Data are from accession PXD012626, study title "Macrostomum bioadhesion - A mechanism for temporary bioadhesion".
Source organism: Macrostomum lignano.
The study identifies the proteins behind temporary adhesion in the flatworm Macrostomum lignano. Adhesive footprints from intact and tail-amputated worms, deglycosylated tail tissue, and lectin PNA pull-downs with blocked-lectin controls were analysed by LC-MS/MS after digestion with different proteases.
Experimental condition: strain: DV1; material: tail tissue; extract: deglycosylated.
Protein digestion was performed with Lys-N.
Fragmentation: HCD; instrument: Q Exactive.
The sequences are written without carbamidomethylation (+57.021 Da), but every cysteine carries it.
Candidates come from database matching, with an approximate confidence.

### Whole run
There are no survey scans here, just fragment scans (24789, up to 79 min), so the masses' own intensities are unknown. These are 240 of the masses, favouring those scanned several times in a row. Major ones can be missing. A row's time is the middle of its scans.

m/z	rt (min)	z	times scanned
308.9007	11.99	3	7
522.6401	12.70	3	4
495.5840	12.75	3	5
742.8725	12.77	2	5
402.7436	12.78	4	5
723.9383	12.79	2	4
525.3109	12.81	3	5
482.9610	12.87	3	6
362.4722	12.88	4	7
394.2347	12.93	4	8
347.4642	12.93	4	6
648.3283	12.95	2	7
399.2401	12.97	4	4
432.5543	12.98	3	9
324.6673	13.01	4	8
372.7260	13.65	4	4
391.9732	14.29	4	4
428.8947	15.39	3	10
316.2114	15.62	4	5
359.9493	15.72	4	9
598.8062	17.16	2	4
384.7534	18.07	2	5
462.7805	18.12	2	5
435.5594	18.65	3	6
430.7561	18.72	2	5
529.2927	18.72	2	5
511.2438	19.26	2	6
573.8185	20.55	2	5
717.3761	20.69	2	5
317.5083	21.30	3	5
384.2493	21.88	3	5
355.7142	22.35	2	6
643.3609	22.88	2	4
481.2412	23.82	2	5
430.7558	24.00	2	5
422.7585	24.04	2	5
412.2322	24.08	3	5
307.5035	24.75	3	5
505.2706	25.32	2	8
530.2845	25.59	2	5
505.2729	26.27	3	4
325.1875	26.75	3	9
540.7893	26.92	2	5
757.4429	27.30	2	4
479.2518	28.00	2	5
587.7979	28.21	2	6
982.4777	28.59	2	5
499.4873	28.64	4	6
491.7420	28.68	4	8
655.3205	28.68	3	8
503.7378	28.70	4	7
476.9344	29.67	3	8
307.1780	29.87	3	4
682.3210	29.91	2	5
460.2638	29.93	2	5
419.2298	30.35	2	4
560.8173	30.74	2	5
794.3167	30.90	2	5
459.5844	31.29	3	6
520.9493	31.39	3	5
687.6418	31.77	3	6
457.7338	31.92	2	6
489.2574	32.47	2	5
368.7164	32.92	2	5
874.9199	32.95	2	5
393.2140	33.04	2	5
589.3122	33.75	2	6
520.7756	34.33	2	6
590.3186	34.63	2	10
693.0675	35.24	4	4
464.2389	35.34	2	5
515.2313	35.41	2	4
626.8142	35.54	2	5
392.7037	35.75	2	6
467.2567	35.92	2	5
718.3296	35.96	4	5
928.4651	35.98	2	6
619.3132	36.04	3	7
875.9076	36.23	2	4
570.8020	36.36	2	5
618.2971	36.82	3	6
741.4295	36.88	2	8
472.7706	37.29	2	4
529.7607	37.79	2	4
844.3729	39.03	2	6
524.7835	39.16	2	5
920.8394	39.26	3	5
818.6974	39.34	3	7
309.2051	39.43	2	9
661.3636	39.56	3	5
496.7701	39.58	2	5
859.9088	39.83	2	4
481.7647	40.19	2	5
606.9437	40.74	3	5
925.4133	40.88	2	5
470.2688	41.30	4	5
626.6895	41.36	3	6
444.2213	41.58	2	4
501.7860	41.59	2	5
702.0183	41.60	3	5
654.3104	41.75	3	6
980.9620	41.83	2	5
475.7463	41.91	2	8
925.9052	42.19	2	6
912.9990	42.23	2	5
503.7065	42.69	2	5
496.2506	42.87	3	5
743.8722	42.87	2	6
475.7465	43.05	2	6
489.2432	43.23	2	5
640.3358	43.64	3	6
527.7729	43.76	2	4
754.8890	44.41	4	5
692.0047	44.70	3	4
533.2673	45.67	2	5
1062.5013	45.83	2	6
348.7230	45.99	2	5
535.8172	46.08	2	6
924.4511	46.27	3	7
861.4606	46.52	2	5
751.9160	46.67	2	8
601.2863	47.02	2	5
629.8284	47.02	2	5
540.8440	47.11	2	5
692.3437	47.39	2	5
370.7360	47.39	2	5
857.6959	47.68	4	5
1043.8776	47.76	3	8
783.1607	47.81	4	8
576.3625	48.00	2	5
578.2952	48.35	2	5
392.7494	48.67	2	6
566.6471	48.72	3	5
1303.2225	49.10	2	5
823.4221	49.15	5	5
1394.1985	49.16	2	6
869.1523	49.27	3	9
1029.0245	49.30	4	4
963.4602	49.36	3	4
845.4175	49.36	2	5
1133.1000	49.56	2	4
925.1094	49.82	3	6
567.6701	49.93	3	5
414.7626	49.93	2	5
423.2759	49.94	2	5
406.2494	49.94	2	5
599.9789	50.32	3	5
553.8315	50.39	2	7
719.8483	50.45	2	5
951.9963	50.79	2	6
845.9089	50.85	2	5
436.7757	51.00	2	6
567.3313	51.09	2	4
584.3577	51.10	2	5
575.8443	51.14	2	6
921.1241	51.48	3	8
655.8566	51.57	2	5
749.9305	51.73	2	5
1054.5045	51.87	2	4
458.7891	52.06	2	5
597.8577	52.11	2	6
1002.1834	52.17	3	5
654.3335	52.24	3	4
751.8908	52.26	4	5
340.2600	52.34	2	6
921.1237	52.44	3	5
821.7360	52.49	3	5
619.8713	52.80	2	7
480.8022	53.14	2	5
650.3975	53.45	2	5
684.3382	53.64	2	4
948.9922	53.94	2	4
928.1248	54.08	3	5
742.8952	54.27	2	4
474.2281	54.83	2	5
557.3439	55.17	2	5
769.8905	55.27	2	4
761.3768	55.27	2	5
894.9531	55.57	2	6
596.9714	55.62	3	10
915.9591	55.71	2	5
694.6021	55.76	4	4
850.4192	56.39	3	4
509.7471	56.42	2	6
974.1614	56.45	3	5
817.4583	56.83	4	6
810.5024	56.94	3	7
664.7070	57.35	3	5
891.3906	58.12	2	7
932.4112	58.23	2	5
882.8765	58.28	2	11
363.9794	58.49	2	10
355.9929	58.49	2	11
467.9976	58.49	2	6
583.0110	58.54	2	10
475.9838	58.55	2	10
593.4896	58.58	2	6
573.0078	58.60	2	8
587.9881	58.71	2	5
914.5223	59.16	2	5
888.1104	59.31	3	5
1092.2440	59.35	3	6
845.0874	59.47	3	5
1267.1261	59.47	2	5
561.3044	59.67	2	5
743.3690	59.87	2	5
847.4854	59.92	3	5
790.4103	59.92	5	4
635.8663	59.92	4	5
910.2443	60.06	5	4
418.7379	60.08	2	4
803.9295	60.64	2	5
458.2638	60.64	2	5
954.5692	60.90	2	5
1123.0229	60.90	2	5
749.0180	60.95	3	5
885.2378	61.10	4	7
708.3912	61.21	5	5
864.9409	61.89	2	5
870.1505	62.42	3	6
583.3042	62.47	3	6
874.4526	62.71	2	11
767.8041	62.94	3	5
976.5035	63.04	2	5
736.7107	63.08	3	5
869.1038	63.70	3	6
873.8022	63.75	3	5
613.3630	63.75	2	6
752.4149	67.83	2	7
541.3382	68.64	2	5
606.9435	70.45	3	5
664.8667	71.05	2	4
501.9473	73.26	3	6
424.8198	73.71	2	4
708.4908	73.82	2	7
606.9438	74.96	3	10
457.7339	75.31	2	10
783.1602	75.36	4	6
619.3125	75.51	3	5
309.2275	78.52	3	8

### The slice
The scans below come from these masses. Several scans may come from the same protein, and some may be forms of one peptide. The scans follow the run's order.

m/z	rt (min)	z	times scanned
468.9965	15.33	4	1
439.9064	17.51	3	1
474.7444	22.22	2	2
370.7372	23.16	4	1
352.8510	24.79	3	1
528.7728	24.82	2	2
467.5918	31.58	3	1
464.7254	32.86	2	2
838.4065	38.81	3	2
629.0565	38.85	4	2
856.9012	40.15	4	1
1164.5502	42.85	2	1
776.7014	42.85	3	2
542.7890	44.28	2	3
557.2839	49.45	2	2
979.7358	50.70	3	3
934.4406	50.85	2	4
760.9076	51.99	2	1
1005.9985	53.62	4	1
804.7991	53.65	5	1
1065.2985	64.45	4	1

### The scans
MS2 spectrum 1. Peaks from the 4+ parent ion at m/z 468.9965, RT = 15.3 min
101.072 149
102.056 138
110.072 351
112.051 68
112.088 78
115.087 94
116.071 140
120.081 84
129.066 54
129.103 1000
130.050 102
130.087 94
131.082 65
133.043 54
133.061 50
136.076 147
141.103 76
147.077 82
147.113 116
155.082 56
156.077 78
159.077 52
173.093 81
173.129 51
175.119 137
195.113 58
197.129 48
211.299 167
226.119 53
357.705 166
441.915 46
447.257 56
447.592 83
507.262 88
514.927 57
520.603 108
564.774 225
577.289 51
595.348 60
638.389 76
What it could be: unassigned

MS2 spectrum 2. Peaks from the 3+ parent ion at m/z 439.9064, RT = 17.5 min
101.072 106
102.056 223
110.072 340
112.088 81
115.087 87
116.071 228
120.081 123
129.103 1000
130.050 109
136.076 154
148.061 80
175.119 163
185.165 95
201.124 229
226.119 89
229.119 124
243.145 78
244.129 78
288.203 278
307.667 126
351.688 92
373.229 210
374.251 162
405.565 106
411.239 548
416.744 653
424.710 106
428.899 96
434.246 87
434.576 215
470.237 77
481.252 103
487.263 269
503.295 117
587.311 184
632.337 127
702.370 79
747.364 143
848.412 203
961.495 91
What it could be:
* KEVLTDEEKRA: very high, 99%
From: J domain-containing protein (A0A1I8GA67)
Interpreted peaks: immonium E at 102.056, immonium R-NH3 at 112.088, y4-H2O 2+ at 243.145, y5-H2O 2+ at 307.667, y3 at 374.251, y7 2+ at 424.710, y8 2+ at 481.252, y4 at 503.295, y5 at 632.337, y6 at 747.364, y7 at 848.412, y8 at 961.495

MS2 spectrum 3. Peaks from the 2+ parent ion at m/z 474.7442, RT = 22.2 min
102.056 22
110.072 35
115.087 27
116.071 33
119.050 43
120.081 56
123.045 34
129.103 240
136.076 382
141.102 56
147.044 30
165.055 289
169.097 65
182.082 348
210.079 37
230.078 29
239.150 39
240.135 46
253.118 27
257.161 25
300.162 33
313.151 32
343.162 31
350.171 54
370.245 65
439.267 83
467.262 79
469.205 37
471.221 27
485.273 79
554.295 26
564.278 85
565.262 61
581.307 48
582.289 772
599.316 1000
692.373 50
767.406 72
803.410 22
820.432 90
What it could be:
* KQIDNPAY: very high, 99%
From: Calreticulin (BOX15_Mlig004264g3, A0A267FN87)
Interpreted peaks: immonium Y at 136.076, internal PA-CO at 141.102, internal PA at 169.097, y1 at 182.082, internal DN at 230.078, b2-H2O at 239.150, b2-NH3 at 240.135, y2 at 253.118, b2 at 257.161, b5 2+ at 300.162, internal IDN at 343.162, y3 at 350.171, b3 at 370.245, b4-H2O at 467.262, internal QIDN at 471.221, b4 at 485.273, b5-H2O at 581.307, b5-NH3 at 582.289, b5 at 599.316, b7 at 767.406

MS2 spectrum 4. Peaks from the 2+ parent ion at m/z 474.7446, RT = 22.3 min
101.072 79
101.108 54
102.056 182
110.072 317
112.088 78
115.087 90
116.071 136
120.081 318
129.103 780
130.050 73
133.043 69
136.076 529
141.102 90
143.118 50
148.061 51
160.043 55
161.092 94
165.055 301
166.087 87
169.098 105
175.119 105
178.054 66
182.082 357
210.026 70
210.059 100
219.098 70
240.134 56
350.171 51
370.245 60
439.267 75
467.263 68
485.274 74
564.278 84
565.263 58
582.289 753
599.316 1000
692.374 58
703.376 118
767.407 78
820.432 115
Same precursor as scan 3 and at about the same time. Recurring here: scan 3's b3, b4, b5, b7, y1 and y3.
What it could be:
* KQIDNPAY: very high, 99%
From: Calreticulin (BOX15_Mlig004264g3, A0A267FN87)
Interpreted peaks: immonium Q at 101.072, a1 at 101.108, immonium Y at 136.076, internal PA-CO at 141.102, internal PA at 169.098, y1 at 182.082, b2-NH3 at 240.134, y3 at 350.171, b3 at 370.245, b4-H2O at 467.263, b4 at 485.274, b5-NH3 at 582.289, b5 at 599.316, b7 at 767.407

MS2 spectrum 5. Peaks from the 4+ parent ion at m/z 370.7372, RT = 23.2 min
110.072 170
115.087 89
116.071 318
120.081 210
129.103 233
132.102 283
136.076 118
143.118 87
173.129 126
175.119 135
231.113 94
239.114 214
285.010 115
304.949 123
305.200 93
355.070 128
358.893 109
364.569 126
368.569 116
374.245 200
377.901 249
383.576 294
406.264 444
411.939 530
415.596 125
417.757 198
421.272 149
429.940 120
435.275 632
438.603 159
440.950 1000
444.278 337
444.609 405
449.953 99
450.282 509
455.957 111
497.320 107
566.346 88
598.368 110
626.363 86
What it could be:
* KRIQRGPVRGISI: high, 90%
From: Uncharacterized protein (BOX15_Mlig012633g1, A0A267DWG8)
Interpreted peaks: y1 at 132.102, b9 3+ at 364.569, b10 3+ at 383.576, b11 3+ at 421.272, b12 3+ at 450.282, b10-NH3 2+ at 566.346, y11 2+ at 598.368

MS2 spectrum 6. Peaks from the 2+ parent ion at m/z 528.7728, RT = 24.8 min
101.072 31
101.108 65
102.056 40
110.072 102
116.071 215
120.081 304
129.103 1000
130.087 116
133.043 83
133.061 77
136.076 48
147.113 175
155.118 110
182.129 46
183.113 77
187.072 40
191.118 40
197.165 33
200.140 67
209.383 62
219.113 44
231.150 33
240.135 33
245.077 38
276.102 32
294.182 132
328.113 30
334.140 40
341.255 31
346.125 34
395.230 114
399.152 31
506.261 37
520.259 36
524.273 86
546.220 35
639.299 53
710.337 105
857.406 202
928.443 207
What it could be:
* KAFADETFK: very high, 99%
From: Calreticulin (BOX15_Mlig004264g3, A0A267FN87)
Interpreted peaks: a1 at 101.108, immonium E at 102.056, immonium F at 120.081, y1-H2O at 129.103, y1-NH3 at 130.087, y1 at 147.113, b2-H2O at 182.129, b2-NH3 at 183.113, internal AD at 187.072, internal AF-CO at 191.118, b2 at 200.140, internal AF at 219.113, internal DE at 245.077, y2 at 294.182, internal DET-H2O at 328.113, internal FAD at 334.140, internal DET at 346.125, y3 at 395.230, y4-H2O at 506.261, precursor-NH3 2+ at 520.259, y4 at 524.273, y5 at 639.299, y6 at 710.337, y7 at 857.406, y8 at 928.443

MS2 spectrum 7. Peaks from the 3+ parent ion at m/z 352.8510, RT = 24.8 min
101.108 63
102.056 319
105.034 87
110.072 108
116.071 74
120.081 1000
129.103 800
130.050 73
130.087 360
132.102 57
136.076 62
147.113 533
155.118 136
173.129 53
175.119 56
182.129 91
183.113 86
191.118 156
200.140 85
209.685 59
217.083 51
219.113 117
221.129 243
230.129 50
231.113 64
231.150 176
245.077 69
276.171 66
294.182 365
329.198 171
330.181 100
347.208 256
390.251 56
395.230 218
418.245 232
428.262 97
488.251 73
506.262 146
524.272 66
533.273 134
The same neutral mass as scan 6, at another charge and at about the same time. Shared peaks include scan 6's b2, y1, y2, y3 and y4.
What it could be:
* KAFADETFK: very high, 99%
From: Calreticulin (BOX15_Mlig004264g3, A0A267FN87)
Interpreted peaks: a1 at 101.108, immonium E at 102.056, immonium F at 120.081, y1-H2O at 129.103, y1-NH3 at 130.087, y1 at 147.113, b2-H2O at 182.129, b2-NH3 at 183.113, internal AF-CO at 191.118, b2 at 200.140, internal DE-CO at 217.083, internal AF at 219.113, internal DE at 245.077, y2-H2O at 276.171, y2 at 294.182, b3-H2O at 329.198, b3-NH3 at 330.181, b3 at 347.208, a4 at 390.251, y3 at 395.230, b4 at 418.245, y4-H2O at 506.262, y4 at 524.272, b5 at 533.273

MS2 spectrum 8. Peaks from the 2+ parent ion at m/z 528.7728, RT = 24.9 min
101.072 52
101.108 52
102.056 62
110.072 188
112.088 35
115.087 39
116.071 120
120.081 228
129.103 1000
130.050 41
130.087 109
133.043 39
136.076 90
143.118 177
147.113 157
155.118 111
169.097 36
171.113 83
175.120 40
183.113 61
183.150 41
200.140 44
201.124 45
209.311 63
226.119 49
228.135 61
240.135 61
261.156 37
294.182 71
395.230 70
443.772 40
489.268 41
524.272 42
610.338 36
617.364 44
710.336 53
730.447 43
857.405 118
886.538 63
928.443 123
The same precursor as scan 6 and at about the same time. Shared peaks include that scan's b2, y1, y2, y3, y4, y6, y7 and y8.
What it could be:
* KAFADETFK: very high, 99%
From: Calreticulin (BOX15_Mlig004264g3, A0A267FN87)
Interpreted peaks: a1 at 101.108, immonium E at 102.056, immonium F at 120.081, y1-H2O at 129.103, y1-NH3 at 130.087, y1 at 147.113, b2-NH3 at 183.113, b2 at 200.140, y2 at 294.182, y3 at 395.230, y4 at 524.272, y6 at 710.336, y7 at 857.405, y8 at 928.443

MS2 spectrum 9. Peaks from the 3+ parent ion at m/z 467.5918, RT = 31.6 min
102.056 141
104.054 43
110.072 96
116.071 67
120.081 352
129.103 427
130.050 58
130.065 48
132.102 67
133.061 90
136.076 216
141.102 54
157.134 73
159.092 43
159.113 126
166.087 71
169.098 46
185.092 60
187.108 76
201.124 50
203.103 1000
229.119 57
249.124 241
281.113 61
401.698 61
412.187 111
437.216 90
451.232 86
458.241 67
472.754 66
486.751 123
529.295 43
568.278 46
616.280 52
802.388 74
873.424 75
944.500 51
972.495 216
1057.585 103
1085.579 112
What it could be:
* KRVCEEVAIIPS: high, 90%
From: Uncharacterized protein (BOX15_Mlig012633g1, A0A267DWG8)
Interpreted peaks: immonium E at 102.056, y2-H2O at 185.092, y2 at 203.103, b6 2+ at 401.698, b7 2+ at 451.232, b8 2+ at 486.751, b6 at 802.388, a8 at 944.500, b8 at 972.495, a9 at 1057.585, b9 at 1085.579

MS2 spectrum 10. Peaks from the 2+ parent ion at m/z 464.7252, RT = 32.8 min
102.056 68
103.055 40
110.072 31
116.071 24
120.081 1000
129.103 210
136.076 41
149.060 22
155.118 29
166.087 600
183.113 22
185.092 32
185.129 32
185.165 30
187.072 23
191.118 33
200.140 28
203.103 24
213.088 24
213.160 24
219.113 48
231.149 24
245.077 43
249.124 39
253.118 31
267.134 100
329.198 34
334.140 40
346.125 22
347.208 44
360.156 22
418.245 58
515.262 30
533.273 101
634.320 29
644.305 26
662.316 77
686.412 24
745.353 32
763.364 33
Relative to scan 6, the neutral mass is about 128.10 Da lighter. The peaks in common include scan 6's b2. Moved by the same mass: that scan's y2 to 166.087 (y1 here), y3 to 267.134 (y2 here).
What it could be:
* KAFADETF: very high, 99%
From: Calreticulin (BOX15_Mlig004264g3, A0A267FN87)
Interpreted peaks: immonium E at 102.056, immonium F at 120.081, y1 at 166.087, b2-NH3 at 183.113, internal AD at 187.072, internal AF-CO at 191.118, b2 at 200.140, internal AF at 219.113, internal DE at 245.077, y2-H2O at 249.124, y2 at 267.134, b3-H2O at 329.198, internal FAD at 334.140, internal DET at 346.125, b3 at 347.208, b4 at 418.245, b5-H2O at 515.262, b5 at 533.273, a6 at 634.320, b6-H2O at 644.305, b6 at 662.316, b7-H2O at 745.353, b7 at 763.364

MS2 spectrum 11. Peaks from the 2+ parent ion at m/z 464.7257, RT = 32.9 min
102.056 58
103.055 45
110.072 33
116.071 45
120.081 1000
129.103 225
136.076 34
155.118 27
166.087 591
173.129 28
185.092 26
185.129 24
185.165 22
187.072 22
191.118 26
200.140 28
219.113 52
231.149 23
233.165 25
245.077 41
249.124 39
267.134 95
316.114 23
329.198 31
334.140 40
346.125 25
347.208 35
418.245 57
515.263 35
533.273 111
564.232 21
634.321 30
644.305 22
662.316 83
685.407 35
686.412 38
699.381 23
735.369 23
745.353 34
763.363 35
The same precursor as scan 10 and at about the same time. Recurring here: that scan's b2, b3, b4, b5, b6, b7, y1 and y2.
What it could be:
* KAFADETF: very high, 99%
From: Calreticulin (BOX15_Mlig004264g3, A0A267FN87)
Interpreted peaks: immonium E at 102.056, immonium F at 120.081, y1 at 166.087, internal AD at 187.072, internal AF-CO at 191.118, b2 at 200.140, internal AF at 219.113, internal DE at 245.077, y2-H2O at 249.124, y2 at 267.134, internal ADE at 316.114, b3-H2O at 329.198, internal FAD at 334.140, internal DET at 346.125, b3 at 347.208, b4 at 418.245, b5-H2O at 515.263, b5 at 533.273, y5-H2O at 564.232, a6 at 634.321, b6-H2O at 644.305, b6 at 662.316, a7 at 735.369, b7-H2O at 745.353, b7 at 763.363

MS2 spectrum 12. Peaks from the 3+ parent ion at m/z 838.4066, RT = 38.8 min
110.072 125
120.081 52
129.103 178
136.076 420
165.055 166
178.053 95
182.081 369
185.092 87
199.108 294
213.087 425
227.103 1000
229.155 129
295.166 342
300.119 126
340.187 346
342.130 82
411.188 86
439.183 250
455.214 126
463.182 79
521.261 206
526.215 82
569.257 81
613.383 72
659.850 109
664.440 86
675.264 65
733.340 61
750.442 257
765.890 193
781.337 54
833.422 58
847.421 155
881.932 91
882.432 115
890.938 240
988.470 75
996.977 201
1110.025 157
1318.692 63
What it could be:
* KGKWIHPEIDNPDYSPDPELY: high, 90%
From: Calreticulin (BOX15_Mlig004264g3, A0A267FN87)
Interpreted peaks: immonium H at 110.072, immonium Y at 136.076, y1 at 182.081, internal SP at 185.092, internal PE-CO at 199.108, internal PD at 213.087, internal PE at 227.103, y2 at 295.166, internal SPD at 300.119, internal PEI at 340.187, internal DPE at 342.130, internal PDPE at 439.183, internal PEID at 455.214, internal PDYS at 463.182, y4 at 521.261, internal PEIDN at 569.257, b5 at 613.383, b11 2+ at 659.850, internal PDYSPD at 675.264, y6 at 733.340, b6 at 750.442, b13 2+ at 765.890, b14 2+ at 847.421, b15-H2O 2+ at 881.932, b15-NH3 2+ at 882.432, b15 2+ at 890.938, b17-NH3 2+ at 988.470, b17 2+ at 996.977, b19 2+ at 1110.025, b11 at 1318.692

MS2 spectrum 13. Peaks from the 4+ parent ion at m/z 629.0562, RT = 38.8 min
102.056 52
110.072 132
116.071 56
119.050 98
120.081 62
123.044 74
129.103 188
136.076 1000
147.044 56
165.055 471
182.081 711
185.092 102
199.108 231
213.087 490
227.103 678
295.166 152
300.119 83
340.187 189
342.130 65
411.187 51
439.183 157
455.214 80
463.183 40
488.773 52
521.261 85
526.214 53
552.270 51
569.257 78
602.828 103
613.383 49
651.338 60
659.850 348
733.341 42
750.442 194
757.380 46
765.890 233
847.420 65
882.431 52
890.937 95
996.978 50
The same neutral mass as scan 12, at another charge and at about the same time. Shared peaks include that scan's b13 2+, b14 2+, b15 2+, b17 2+, y1, y2, y4 and y6.
What it could be:
* KGKWIHPEIDNPDYSPDPELY: very high, 99%
From: Calreticulin (BOX15_Mlig004264g3, A0A267FN87)
Interpreted peaks: immonium E at 102.056, immonium H at 110.072, immonium Y at 136.076, y1 at 182.081, internal SP at 185.092, internal PE-CO at 199.108, internal PD at 213.087, internal PE at 227.103, y2 at 295.166, internal SPD at 300.119, internal PEI at 340.187, internal DPE at 342.130, internal PDPE at 439.183, internal PEID at 455.214, internal PDYS at 463.183, b8 2+ at 488.773, y4 at 521.261, internal PDPEL at 552.270, internal PEIDN at 569.257, b10 2+ at 602.828, b5 at 613.383, b11-NH3 2+ at 651.338, b11 2+ at 659.850, y6 at 733.341, b6 at 750.442, b13-NH3 2+ at 757.380, b13 2+ at 765.890, b14 2+ at 847.420, b15-NH3 2+ at 882.431, b15 2+ at 890.937, b17 2+ at 996.978

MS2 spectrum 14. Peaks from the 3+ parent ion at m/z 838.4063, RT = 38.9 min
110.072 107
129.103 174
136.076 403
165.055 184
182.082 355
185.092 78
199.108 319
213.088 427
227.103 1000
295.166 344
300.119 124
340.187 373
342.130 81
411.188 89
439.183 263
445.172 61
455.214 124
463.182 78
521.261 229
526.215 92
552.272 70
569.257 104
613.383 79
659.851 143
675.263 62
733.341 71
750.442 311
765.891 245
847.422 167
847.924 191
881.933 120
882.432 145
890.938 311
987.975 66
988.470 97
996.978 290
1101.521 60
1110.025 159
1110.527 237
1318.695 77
The same precursor as scan 12 and at about the same time. The peaks in common include scan 12's b14 2+, b15 2+, b17 2+, b19 2+, y1, y2, y4 and y6.
What it could be:
* KGKWIHPEIDNPDYSPDPELY: high, 90%
From: Calreticulin (BOX15_Mlig004264g3, A0A267FN87)
Interpreted peaks: immonium H at 110.072, immonium Y at 136.076, y1 at 182.082, internal SP at 185.092, internal PE-CO at 199.108, internal PD at 213.088, internal PE at 227.103, y2 at 295.166, internal SPD at 300.119, internal PEI at 340.187, internal DPE at 342.130, internal PDPE at 439.183, internal PEID at 455.214, internal PDYS at 463.182, y4 at 521.261, internal PDPEL at 552.272, internal PEIDN at 569.257, b5 at 613.383, b11 2+ at 659.851, internal PDYSPD at 675.263, y6 at 733.341, b6 at 750.442, b13 2+ at 765.891, b14 2+ at 847.422, b14 2+ isotope at 847.924, b15-H2O 2+ at 881.933, b15-NH3 2+ at 882.432, b15 2+ at 890.938, b17-H2O 2+ at 987.975, b17-NH3 2+ at 988.470, b17 2+ at 996.978, b19-NH3 2+ at 1101.521, b19 2+ at 1110.025, b19 2+ isotope at 1110.527, b11 at 1318.695

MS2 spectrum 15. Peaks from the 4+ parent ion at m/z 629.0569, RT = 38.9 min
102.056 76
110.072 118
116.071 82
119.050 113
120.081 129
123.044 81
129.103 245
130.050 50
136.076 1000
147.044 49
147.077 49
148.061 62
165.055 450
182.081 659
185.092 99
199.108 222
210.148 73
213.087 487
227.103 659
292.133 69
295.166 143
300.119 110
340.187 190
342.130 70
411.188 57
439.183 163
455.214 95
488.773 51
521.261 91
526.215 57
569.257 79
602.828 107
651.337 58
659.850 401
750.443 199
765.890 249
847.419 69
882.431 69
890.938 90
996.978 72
Same neutral mass as scan 12, at another charge and at about the same time. The peaks in common include that scan's b11 2+, b13 2+, b14 2+, b15 2+, b17 2+, y1, y2 and y4.
What it could be:
* KGKWIHPEIDNPDYSPDPELY: very high, 99%
From: Calreticulin (BOX15_Mlig004264g3, A0A267FN87)
Interpreted peaks: immonium E at 102.056, immonium H at 110.072, immonium Y at 136.076, y1 at 182.081, internal SP at 185.092, internal PE-CO at 199.108, internal PD at 213.087, internal PE at 227.103, y2 at 295.166, internal SPD at 300.119, internal PEI at 340.187, internal DPE at 342.130, internal PDPE at 439.183, internal PEID at 455.214, b8 2+ at 488.773, y4 at 521.261, internal PEIDN at 569.257, b10 2+ at 602.828, b11-NH3 2+ at 651.337, b11 2+ at 659.850, b6 at 750.443, b13 2+ at 765.890, b14 2+ at 847.419, b15-NH3 2+ at 882.431, b15 2+ at 890.938, b17 2+ at 996.978

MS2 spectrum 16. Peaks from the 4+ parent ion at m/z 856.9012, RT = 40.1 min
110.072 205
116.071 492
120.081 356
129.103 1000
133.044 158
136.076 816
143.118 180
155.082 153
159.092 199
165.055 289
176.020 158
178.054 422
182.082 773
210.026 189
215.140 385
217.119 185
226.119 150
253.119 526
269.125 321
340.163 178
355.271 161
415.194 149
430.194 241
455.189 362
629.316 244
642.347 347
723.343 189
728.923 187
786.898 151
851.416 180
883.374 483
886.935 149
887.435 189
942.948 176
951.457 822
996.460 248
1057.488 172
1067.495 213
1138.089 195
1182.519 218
What it could be:
* KNGDSAAVDVCSRVLEAEPGNADALCNRAEAY at M+2: high, 90%
From: J domain-containing protein (A0A1I8GA67)
Interpreted peaks: immonium C(cam) at 133.044, immonium Y at 136.076, internal PG at 155.082, y1 at 182.082, b2-NH3 at 226.119, y2 at 253.119, internal PGN at 269.125, internal PGNA at 340.163, b4 at 415.194, internal PGNAD at 455.189, y6 at 723.343, b15 2+ at 786.898, b16 2+ at 851.416, y7 at 883.374, b17 2+ at 886.935, b17 2+ isotope at 887.435, b18-NH3 2+ at 942.948, b18 2+ at 951.457, y8 at 996.460, b30 3+ at 1057.488, y9 at 1067.495, y10 at 1182.519

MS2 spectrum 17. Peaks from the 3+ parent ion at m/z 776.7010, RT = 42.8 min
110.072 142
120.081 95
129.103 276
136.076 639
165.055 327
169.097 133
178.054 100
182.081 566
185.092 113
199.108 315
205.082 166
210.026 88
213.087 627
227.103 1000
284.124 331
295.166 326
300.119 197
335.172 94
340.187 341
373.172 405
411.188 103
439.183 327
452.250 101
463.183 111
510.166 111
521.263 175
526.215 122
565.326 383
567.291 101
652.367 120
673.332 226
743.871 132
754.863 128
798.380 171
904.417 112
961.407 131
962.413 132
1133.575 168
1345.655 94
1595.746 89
Compared with scan 13, the neutral mass is about 185.11 Da lighter. Shared peaks include that scan's y1, y2 and y4. Shifted by that mass, divided by the ion's charge: scan 13's b6 to 565.326 (b4 here), b11 2+ to 567.291 (b9 2+ here), b13 2+ to 673.332 (b11 2+ here), b14 2+ to 754.863 (b12 2+ here), b15 2+ to 798.380 (b13 2+ here).
What it could be:
* KWIHPEIDNPDYSPDPELY: high, 90%
From: Calreticulin (BOX15_Mlig004264g3, A0A267FN87)
Interpreted peaks: immonium H at 110.072, immonium Y at 136.076, y1 at 182.081, y2 at 295.166, internal SPD at 300.119, internal PEI at 340.187, internal PDPE at 439.183, internal PDYS at 463.183, y4 at 521.263, b4 at 565.326, b9 2+ at 567.291, b11 2+ at 673.332, b12 2+ at 754.863, b13 2+ at 798.380, b15 2+ at 904.417, b9 at 1133.575, b11 at 1345.655, b13 at 1595.746

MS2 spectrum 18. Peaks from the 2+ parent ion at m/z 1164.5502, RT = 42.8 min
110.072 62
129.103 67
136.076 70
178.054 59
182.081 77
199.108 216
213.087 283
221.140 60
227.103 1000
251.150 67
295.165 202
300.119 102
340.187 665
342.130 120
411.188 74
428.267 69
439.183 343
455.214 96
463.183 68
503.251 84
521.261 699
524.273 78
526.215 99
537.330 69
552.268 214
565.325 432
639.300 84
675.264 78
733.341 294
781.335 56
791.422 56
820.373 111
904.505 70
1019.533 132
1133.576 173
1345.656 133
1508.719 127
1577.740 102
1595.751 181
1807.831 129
Same neutral mass as scan 17, in a different charge state and at about the same time. The peaks in common include scan 17's b4, b9, b11, b13, y1, y2 and y4.
What it could be:
* KWIHPEIDNPDYSPDPELY: very high, 99%
From: Calreticulin (BOX15_Mlig004264g3, A0A267FN87)
Interpreted peaks: immonium H at 110.072, immonium Y at 136.076, y1 at 182.081, internal PE-CO at 199.108, internal PD at 213.087, internal PE at 227.103, internal IH at 251.150, y2 at 295.165, internal SPD at 300.119, internal PEI at 340.187, internal DPE at 342.130, b3 at 428.267, internal PDPE at 439.183, internal PEID at 455.214, internal PDYS at 463.183, y4-H2O at 503.251, y4 at 521.261, a4 at 537.330, internal PDPEL at 552.268, b4 at 565.325, internal PDYSPD at 675.264, y6 at 733.341, b6 at 791.422, y7 at 820.373, b7 at 904.505, b8 at 1019.533, b9 at 1133.576, b11 at 1345.656, b12 at 1508.719, b13-H2O at 1577.740, b13 at 1595.751, b15 at 1807.831

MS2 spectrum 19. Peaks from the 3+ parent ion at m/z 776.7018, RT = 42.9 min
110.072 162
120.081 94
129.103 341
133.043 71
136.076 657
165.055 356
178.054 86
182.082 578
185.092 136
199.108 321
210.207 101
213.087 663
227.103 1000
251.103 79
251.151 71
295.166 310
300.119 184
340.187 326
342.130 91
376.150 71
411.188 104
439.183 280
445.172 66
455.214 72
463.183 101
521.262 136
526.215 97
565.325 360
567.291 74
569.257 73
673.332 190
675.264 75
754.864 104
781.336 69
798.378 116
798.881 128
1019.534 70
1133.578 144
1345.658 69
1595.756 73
The same neutral mass as scan 18, at another charge and at about the same time. Shared peaks include that scan's b4, b8, b9, b11, b13, y1, y2 and y4.
What it could be:
* KWIHPEIDNPDYSPDPELY: very high, 99%
From: Calreticulin (BOX15_Mlig004264g3, A0A267FN87)
Interpreted peaks: immonium H at 110.072, immonium Y at 136.076, y1 at 182.082, y2 at 295.166, internal SPD at 300.119, internal PEI at 340.187, internal DPE at 342.130, internal PDY at 376.150, internal PDPE at 439.183, internal PEID at 455.214, internal PDYS at 463.183, y4 at 521.262, b4 at 565.325, b9 2+ at 567.291, internal PEIDN at 569.257, b11 2+ at 673.332, internal PDYSPD at 675.264, b12 2+ at 754.864, b13 2+ at 798.378, b13 2+ isotope at 798.881, b8 at 1019.534, b9 at 1133.578, b11 at 1345.658, b13 at 1595.756

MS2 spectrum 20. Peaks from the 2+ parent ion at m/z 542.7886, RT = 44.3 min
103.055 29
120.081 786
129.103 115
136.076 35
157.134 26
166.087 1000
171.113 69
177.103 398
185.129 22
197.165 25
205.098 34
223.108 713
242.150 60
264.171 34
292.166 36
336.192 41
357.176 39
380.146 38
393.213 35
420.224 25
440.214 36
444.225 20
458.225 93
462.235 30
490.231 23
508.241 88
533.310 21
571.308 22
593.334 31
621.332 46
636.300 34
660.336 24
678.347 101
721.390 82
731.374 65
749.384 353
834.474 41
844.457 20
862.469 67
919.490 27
What it could be:
* KYTDIGAIGF: very high, 99%
From: Calreticulin (BOX15_Mlig004264g3, A0A267FN87)
Interpreted peaks: immonium F at 120.081, immonium Y at 136.076, internal AI-CO at 157.134, y1 at 166.087, internal IG at 171.113, internal AI at 185.129, y2-H2O at 205.098, y2 at 223.108, internal IGA at 242.150, a2 at 264.171, b2 at 292.166, y3 at 336.192, internal DIGA at 357.176, internal YTD at 380.146, b3 at 393.213, b4-H2O at 490.231, b4 at 508.241, a5 at 593.334, b5 at 621.332, b6-H2O at 660.336, b6 at 678.347, a7 at 721.390, b7-H2O at 731.374, b7 at 749.384, a8 at 834.474, b8-H2O at 844.457, b8 at 862.469, b9 at 919.490

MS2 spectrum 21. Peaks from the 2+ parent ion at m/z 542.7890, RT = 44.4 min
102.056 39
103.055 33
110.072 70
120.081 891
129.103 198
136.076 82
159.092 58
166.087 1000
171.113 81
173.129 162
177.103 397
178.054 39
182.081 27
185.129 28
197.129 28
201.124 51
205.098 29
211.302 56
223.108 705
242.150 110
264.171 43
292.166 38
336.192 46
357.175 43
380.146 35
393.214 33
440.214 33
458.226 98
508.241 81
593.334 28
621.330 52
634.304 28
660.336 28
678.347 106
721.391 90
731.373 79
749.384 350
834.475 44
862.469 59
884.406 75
The same precursor as scan 20 and at about the same time. The peaks in common include scan 20's b4, b5, b6, b7, b8, y1, y2 and y3.
What it could be:
* KYTDIGAIGF: very high, 99%
From: Calreticulin (BOX15_Mlig004264g3, A0A267FN87)
Interpreted peaks: immonium F at 120.081, immonium Y at 136.076, y1 at 166.087, internal IG at 171.113, internal AI at 185.129, y2-H2O at 205.098, y2 at 223.108, internal IGA at 242.150, a2 at 264.171, b2 at 292.166, y3 at 336.192, internal DIGA at 357.175, internal YTD at 380.146, b3 at 393.214, b4 at 508.241, a5 at 593.334, b5 at 621.330, b6-H2O at 660.336, b6 at 678.347, a7 at 721.391, b7-H2O at 731.373, b7 at 749.384, a8 at 834.475, b8 at 862.469

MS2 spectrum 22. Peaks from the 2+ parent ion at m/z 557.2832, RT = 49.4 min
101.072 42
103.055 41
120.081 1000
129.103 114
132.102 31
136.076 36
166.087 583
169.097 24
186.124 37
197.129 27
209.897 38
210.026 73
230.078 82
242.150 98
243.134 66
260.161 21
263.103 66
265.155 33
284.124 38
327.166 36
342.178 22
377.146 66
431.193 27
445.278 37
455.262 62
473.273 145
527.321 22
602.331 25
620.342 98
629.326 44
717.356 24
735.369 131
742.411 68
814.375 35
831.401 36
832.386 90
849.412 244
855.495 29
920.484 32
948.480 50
What it could be:
* KSGSIFDNVF: very high, 99%
From: Calreticulin (BOX15_Mlig004264g3, A0A267FN87)
Interpreted peaks: immonium F at 120.081, y1 at 166.087, internal DN at 230.078, internal FD at 263.103, y2 at 265.155, b4-H2O at 342.178, internal FDN at 377.146, a5 at 445.278, b5-H2O at 455.262, b5 at 473.273, b6-H2O at 602.331, b6 at 620.342, b7-H2O at 717.356, b7 at 735.369, b8-H2O at 831.401, b8-NH3 at 832.386, b8 at 849.412, a9 at 920.484, b9 at 948.480

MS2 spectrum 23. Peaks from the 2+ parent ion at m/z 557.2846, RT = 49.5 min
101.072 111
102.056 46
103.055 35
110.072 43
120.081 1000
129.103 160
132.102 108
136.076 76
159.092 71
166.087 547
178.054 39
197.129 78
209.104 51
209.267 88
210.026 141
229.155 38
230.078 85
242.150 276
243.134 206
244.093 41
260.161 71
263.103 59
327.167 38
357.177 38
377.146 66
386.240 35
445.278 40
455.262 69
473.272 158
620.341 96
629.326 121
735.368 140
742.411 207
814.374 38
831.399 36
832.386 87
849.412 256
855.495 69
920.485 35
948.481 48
The same precursor as scan 22 and at about the same time. Shared peaks include that scan's b5, b6, b7, b8, b9 and y1.
What it could be:
* KSGSIFDNVF: very high, 99%
From: Calreticulin (BOX15_Mlig004264g3, A0A267FN87)
Interpreted peaks: immonium F at 120.081, y1 at 166.087, internal DN at 230.078, internal FD at 263.103, internal FDN at 377.146, a5 at 445.278, b5-H2O at 455.262, b5 at 473.272, b6 at 620.341, b7 at 735.368, b8-H2O at 831.399, b8-NH3 at 832.386, b8 at 849.412, a9 at 920.485, b9 at 948.481

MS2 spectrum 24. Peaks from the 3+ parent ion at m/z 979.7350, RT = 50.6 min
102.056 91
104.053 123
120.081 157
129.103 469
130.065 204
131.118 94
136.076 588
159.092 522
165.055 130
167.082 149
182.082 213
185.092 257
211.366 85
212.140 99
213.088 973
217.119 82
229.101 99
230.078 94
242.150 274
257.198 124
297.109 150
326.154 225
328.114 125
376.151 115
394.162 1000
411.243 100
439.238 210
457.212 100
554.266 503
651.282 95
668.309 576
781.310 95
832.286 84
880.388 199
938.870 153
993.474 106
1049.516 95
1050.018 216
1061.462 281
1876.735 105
What it could be:
* KKPDDWDDEMDGEWEPPMIDNPDY: high, 90%
From: Calreticulin (BOX15_Mlig004264g3, A0A267FN87)
Interpreted peaks: immonium E at 102.056, immonium M at 104.053, b2 2+ at 129.103, immonium Y at 136.076, immonium W at 159.092, y1 at 182.082, internal PD-CO at 185.092, internal PD at 213.088, internal PM at 229.101, internal DN at 230.078, b2 at 257.198, y2 at 297.109, internal PPM at 326.154, internal PDD at 328.114, y3-H2O at 376.151, y3 at 394.162, internal PPMI at 439.238, internal PMID at 457.212, internal PPMID at 554.266, internal PPMIDN at 668.309, b13 2+ at 781.310, b15 2+ at 938.870, y9 at 1061.462, b15 at 1876.735

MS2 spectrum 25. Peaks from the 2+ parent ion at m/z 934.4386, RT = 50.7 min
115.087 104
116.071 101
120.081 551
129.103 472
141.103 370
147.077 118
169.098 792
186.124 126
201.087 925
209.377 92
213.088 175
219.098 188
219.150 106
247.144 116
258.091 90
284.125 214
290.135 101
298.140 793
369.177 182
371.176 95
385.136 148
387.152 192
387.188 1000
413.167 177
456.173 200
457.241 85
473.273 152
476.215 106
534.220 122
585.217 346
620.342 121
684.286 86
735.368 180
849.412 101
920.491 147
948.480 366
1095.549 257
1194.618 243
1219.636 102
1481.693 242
Compared with scan 23, this peptide measures about 754.31 Da heavier. The peaks in common include that scan's b5, b6, b7, b8 and b9.
What it could be:
* KSGSIFDNVFVGDDPAEA: very high, 99%
From: Calreticulin (BOX15_Mlig004264g3, A0A267FN87)
Interpreted peaks: immonium F at 120.081, internal PA-CO at 141.103, internal PA at 169.098, y2-H2O at 201.087, internal DP at 213.088, y2 at 219.098, internal VF-CO at 219.150, internal VF at 247.144, internal DPA at 284.125, y3 at 290.135, internal PAE at 298.140, y4-H2O at 369.177, internal GDDP at 385.136, internal VGDD at 387.152, y4 at 387.188, internal DPAE at 413.167, b5 at 473.273, internal FDNV at 476.215, b6 at 620.342, b7 at 735.368, b8 at 849.412, a9 at 920.491, b9 at 948.480, b10 at 1095.549, b11 at 1194.618, b14 at 1481.693

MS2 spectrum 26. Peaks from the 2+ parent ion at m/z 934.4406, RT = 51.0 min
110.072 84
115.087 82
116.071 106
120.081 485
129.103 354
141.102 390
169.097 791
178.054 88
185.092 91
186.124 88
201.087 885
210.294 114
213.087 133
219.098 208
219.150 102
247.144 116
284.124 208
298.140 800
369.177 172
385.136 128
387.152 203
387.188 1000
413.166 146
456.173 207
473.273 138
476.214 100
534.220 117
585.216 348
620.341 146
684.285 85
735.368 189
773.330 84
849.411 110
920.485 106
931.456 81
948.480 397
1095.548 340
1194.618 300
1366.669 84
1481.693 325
Same precursor as scan 25 and at about the same time. Recurring here: that scan's b7, b8, b9, b10, b11, b14, y2 and y4.
What it could be:
* KSGSIFDNVFVGDDPAEA: very high, 99%
From: Calreticulin (BOX15_Mlig004264g3, A0A267FN87)
Interpreted peaks: immonium F at 120.081, internal PA-CO at 141.102, internal PA at 169.097, internal DP-CO at 185.092, y2-H2O at 201.087, internal DP at 213.087, y2 at 219.098, internal VF-CO at 219.150, internal VF at 247.144, internal DPA at 284.124, internal PAE at 298.140, y4-H2O at 369.177, internal GDDP at 385.136, internal VGDD at 387.152, y4 at 387.188, internal DPAE at 413.166, b5 at 473.273, internal FDNV at 476.214, b6 at 620.341, b7 at 735.368, y8 at 773.330, b8 at 849.411, a9 at 920.485, b9-NH3 at 931.456, b9 at 948.480, b10 at 1095.548, b11 at 1194.618, b13 at 1366.669, b14 at 1481.693

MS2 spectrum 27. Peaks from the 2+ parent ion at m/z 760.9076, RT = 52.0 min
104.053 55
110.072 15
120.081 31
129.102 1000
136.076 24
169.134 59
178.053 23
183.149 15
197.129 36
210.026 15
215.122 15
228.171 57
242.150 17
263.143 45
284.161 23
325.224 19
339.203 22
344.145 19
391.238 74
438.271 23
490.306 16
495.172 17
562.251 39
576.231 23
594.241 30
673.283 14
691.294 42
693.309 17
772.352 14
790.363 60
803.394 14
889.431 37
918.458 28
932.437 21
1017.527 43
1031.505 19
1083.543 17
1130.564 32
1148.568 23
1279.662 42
What it could be:
* (ac)-AKPVSYDEVVKML: very high, 99%
From: Rhodanese domain-containing protein (BOX15_Mlig024498g1, A0A267FDH2)
Interpreted peaks: immonium M at 104.053, immonium Y at 136.076, b2 at 242.150, y2 at 263.143, b3 at 339.203, y3 at 391.238, b4 at 438.271, y4 at 490.306, b7 at 803.394, b8 at 932.437, b9 at 1031.505, y9 at 1083.543, b10 at 1130.564, y11 at 1279.662

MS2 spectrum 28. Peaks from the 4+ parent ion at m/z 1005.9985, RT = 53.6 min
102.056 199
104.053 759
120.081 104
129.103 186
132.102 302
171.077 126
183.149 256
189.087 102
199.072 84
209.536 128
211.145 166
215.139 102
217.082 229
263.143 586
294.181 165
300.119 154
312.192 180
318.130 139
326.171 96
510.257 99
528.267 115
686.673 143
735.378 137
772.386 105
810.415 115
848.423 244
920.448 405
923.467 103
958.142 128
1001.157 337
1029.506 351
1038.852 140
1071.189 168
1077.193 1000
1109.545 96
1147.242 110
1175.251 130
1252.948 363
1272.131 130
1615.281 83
What it could be:
* KLQEEERERRDNYVPDVSALDTDLEIDPITSEML at M+2: high, 90%
From: Uncharacterized protein (BOX15_Mlig012633g1, A0A267DWG8)
Interpreted peaks: immonium E at 102.056, immonium M at 104.053, y1 at 132.102, internal TS-H2O at 171.077, internal PI-CO at 183.149, internal TS at 189.087, internal DT-H2O at 199.072, internal PI at 211.145, internal IT at 215.139, internal DT at 217.082, y2 at 263.143, internal PIT-H2O at 294.181, internal TSE-H2O at 300.119, internal PIT at 312.192, internal TSE at 318.130, internal IDP at 326.171, internal PITSE at 528.267, b16 3+ at 686.673, b11 2+ at 735.378, b19 3+ at 772.386, b21 3+ at 848.423, b23 3+ at 920.448, b14 2+ at 923.467, b24 3+ at 958.142, b25 3+ at 1001.157, b16 2+ at 1029.506, b26 3+ at 1038.852, b27 3+ at 1077.193, b28 3+ at 1109.545, b29 3+ at 1147.242, b32 3+ at 1252.948, b21 2+ at 1272.131, b27 2+ at 1615.281

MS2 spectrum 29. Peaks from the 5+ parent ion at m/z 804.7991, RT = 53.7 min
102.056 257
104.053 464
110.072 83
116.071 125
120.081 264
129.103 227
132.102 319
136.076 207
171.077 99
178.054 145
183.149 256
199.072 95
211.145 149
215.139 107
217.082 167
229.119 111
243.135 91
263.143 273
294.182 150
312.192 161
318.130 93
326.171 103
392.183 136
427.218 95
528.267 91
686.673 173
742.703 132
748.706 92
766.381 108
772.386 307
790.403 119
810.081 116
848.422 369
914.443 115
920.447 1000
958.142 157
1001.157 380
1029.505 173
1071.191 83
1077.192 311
What it could be:
* KLQEEERERRDNYVPDVSALDTDLEIDPITSEML at M+1: high, 90%
From: Uncharacterized protein (BOX15_Mlig012633g1, A0A267DWG8)
Interpreted peaks: immonium E at 102.056, immonium M at 104.053, y1 at 132.102, immonium Y at 136.076, internal PI-CO at 183.149, internal DT-H2O at 199.072, internal PI at 211.145, internal IT at 215.139, internal DT at 217.082, internal LD at 229.119, internal LE at 243.135, y2 at 263.143, internal PIT-H2O at 294.182, internal PIT at 312.192, internal TSE at 318.130, internal IDP at 326.171, y3 at 392.183, internal DPIT at 427.218, internal PITSE at 528.267, b16 3+ at 686.673, b18 3+ at 748.706, b19 3+ at 772.386, y7 at 790.403, b20 3+ at 810.081, b21 3+ at 848.422, b23 3+ at 920.447, b24 3+ at 958.142, b25 3+ at 1001.157, b16 2+ at 1029.505, b27 3+ at 1077.192

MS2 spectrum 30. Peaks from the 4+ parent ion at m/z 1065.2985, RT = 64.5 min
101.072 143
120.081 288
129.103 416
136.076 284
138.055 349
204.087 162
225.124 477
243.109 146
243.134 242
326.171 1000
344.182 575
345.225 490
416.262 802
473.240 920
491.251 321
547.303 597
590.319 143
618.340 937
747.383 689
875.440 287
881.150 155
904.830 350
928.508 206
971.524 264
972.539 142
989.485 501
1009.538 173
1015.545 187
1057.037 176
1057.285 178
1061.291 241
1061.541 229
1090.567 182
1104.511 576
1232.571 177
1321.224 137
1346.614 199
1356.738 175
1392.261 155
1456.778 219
What it could be:
* (ac)-SLTFVKGDISDELRRNLQGVIGTVAAENQDNQEAMARAV: high, 90%
From: Dynein light chain (BOX15_Mlig020749g1, A0A267DWB8)
Interpreted peaks: immonium Q at 101.072, immonium F at 120.081, b2-H2O at 225.124, internal NQ at 243.109, b2 at 243.134, b3-H2O at 326.171, b3 at 344.182, y3 at 345.225, y4 at 416.262, b4-H2O at 473.240, b4 at 491.251, y5 at 547.303, b5 at 590.319, y6 at 618.340, y7 at 747.383, y8 at 875.440, b24 3+ at 881.150, b25 3+ at 904.830, b26 3+ at 928.508, b27 3+ at 971.524, y9 at 989.485, b28 3+ at 1009.538, y10 at 1104.511, y11 at 1232.571, b24 2+ at 1321.224, y12 at 1346.614, b25 2+ at 1356.738, b26 2+ at 1392.261, b27 2+ at 1456.778

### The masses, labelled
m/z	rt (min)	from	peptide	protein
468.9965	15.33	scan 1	unknown	-
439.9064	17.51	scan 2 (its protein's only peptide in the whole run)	KEVLTDEEKRA	J domain-containing protein (A0A1I8GA67) (rests on one peptide)
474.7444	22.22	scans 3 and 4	KQIDNPAY	Calreticulin (A0A267FN87)
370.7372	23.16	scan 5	KRIQRGPVRGISI	Uncharacterized protein (A0A267DWG8)
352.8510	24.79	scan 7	KAFADETFK	Calreticulin (A0A267FN87)
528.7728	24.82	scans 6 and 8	KAFADETFK	Calreticulin (A0A267FN87)
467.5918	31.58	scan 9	KRVCEEVAIIPS	Uncharacterized protein (A0A267DWG8)
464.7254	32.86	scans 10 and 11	KAFADETF	Calreticulin (A0A267FN87)
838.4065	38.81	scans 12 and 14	KGKWIHPEIDNPDYSPDPELY	Calreticulin (A0A267FN87)
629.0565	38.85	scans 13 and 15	KGKWIHPEIDNPDYSPDPELY	Calreticulin (A0A267FN87)
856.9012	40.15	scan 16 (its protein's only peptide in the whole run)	KNGDSAAVDVCSRVLEAEPGNADALCNRAEAY at M+2	J domain-containing protein (A0A1I8GA67) (rests on one peptide)
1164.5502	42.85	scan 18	KWIHPEIDNPDYSPDPELY	Calreticulin (A0A267FN87)
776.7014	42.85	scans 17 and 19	KWIHPEIDNPDYSPDPELY	Calreticulin (A0A267FN87)
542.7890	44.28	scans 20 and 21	KYTDIGAIGF	Calreticulin (A0A267FN87)
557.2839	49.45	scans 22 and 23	KSGSIFDNVF	Calreticulin (A0A267FN87)
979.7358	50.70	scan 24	KKPDDWDDEMDGEWEPPMIDNPDY	Calreticulin (A0A267FN87)
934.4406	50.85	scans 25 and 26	KSGSIFDNVFVGDDPAEA	Calreticulin (A0A267FN87)
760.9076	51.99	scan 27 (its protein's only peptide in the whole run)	(ac)-AKPVSYDEVVKML	Rhodanese domain-containing protein (A0A267FDH2) (rests on one peptide)
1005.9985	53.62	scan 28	KLQEEERERRDNYVPDVSALDTDLEIDPITSEML at M+2	Uncharacterized protein (A0A267DWG8)
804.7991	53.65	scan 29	KLQEEERERRDNYVPDVSALDTDLEIDPITSEML at M+1	Uncharacterized protein (A0A267DWG8)
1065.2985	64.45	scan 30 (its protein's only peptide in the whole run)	(ac)-SLTFVKGDISDELRRNLQGVIGTVAAENQDNQEAMARAV	Dynein light chain (A0A267DWB8) (rests on one peptide)

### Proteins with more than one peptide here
- Scans 2 and 16: 2 peptides of J domain-containing protein (A0A1I8GA67). These scans cover residues 316-347 and 442-452 of its 547 residues.
- Scans 3, 4, 6, 7, 8, 10, 11, 12, 13, 14, 15, 17, 18, 19, 20, 21, 22, 23, 24, 25 and 26: 9 peptides of Calreticulin (BOX15_Mlig004264g3, A0A267FN87). These scans cover residues 247-270, 277-315 and 321-347 of its 406 residues.
- Scans 5, 9, 28 and 29: 3 peptides of Uncharacterized protein (BOX15_Mlig012633g1, A0A267DWG8). These scans cover residues 32-43 and 59-105 of its 120 residues.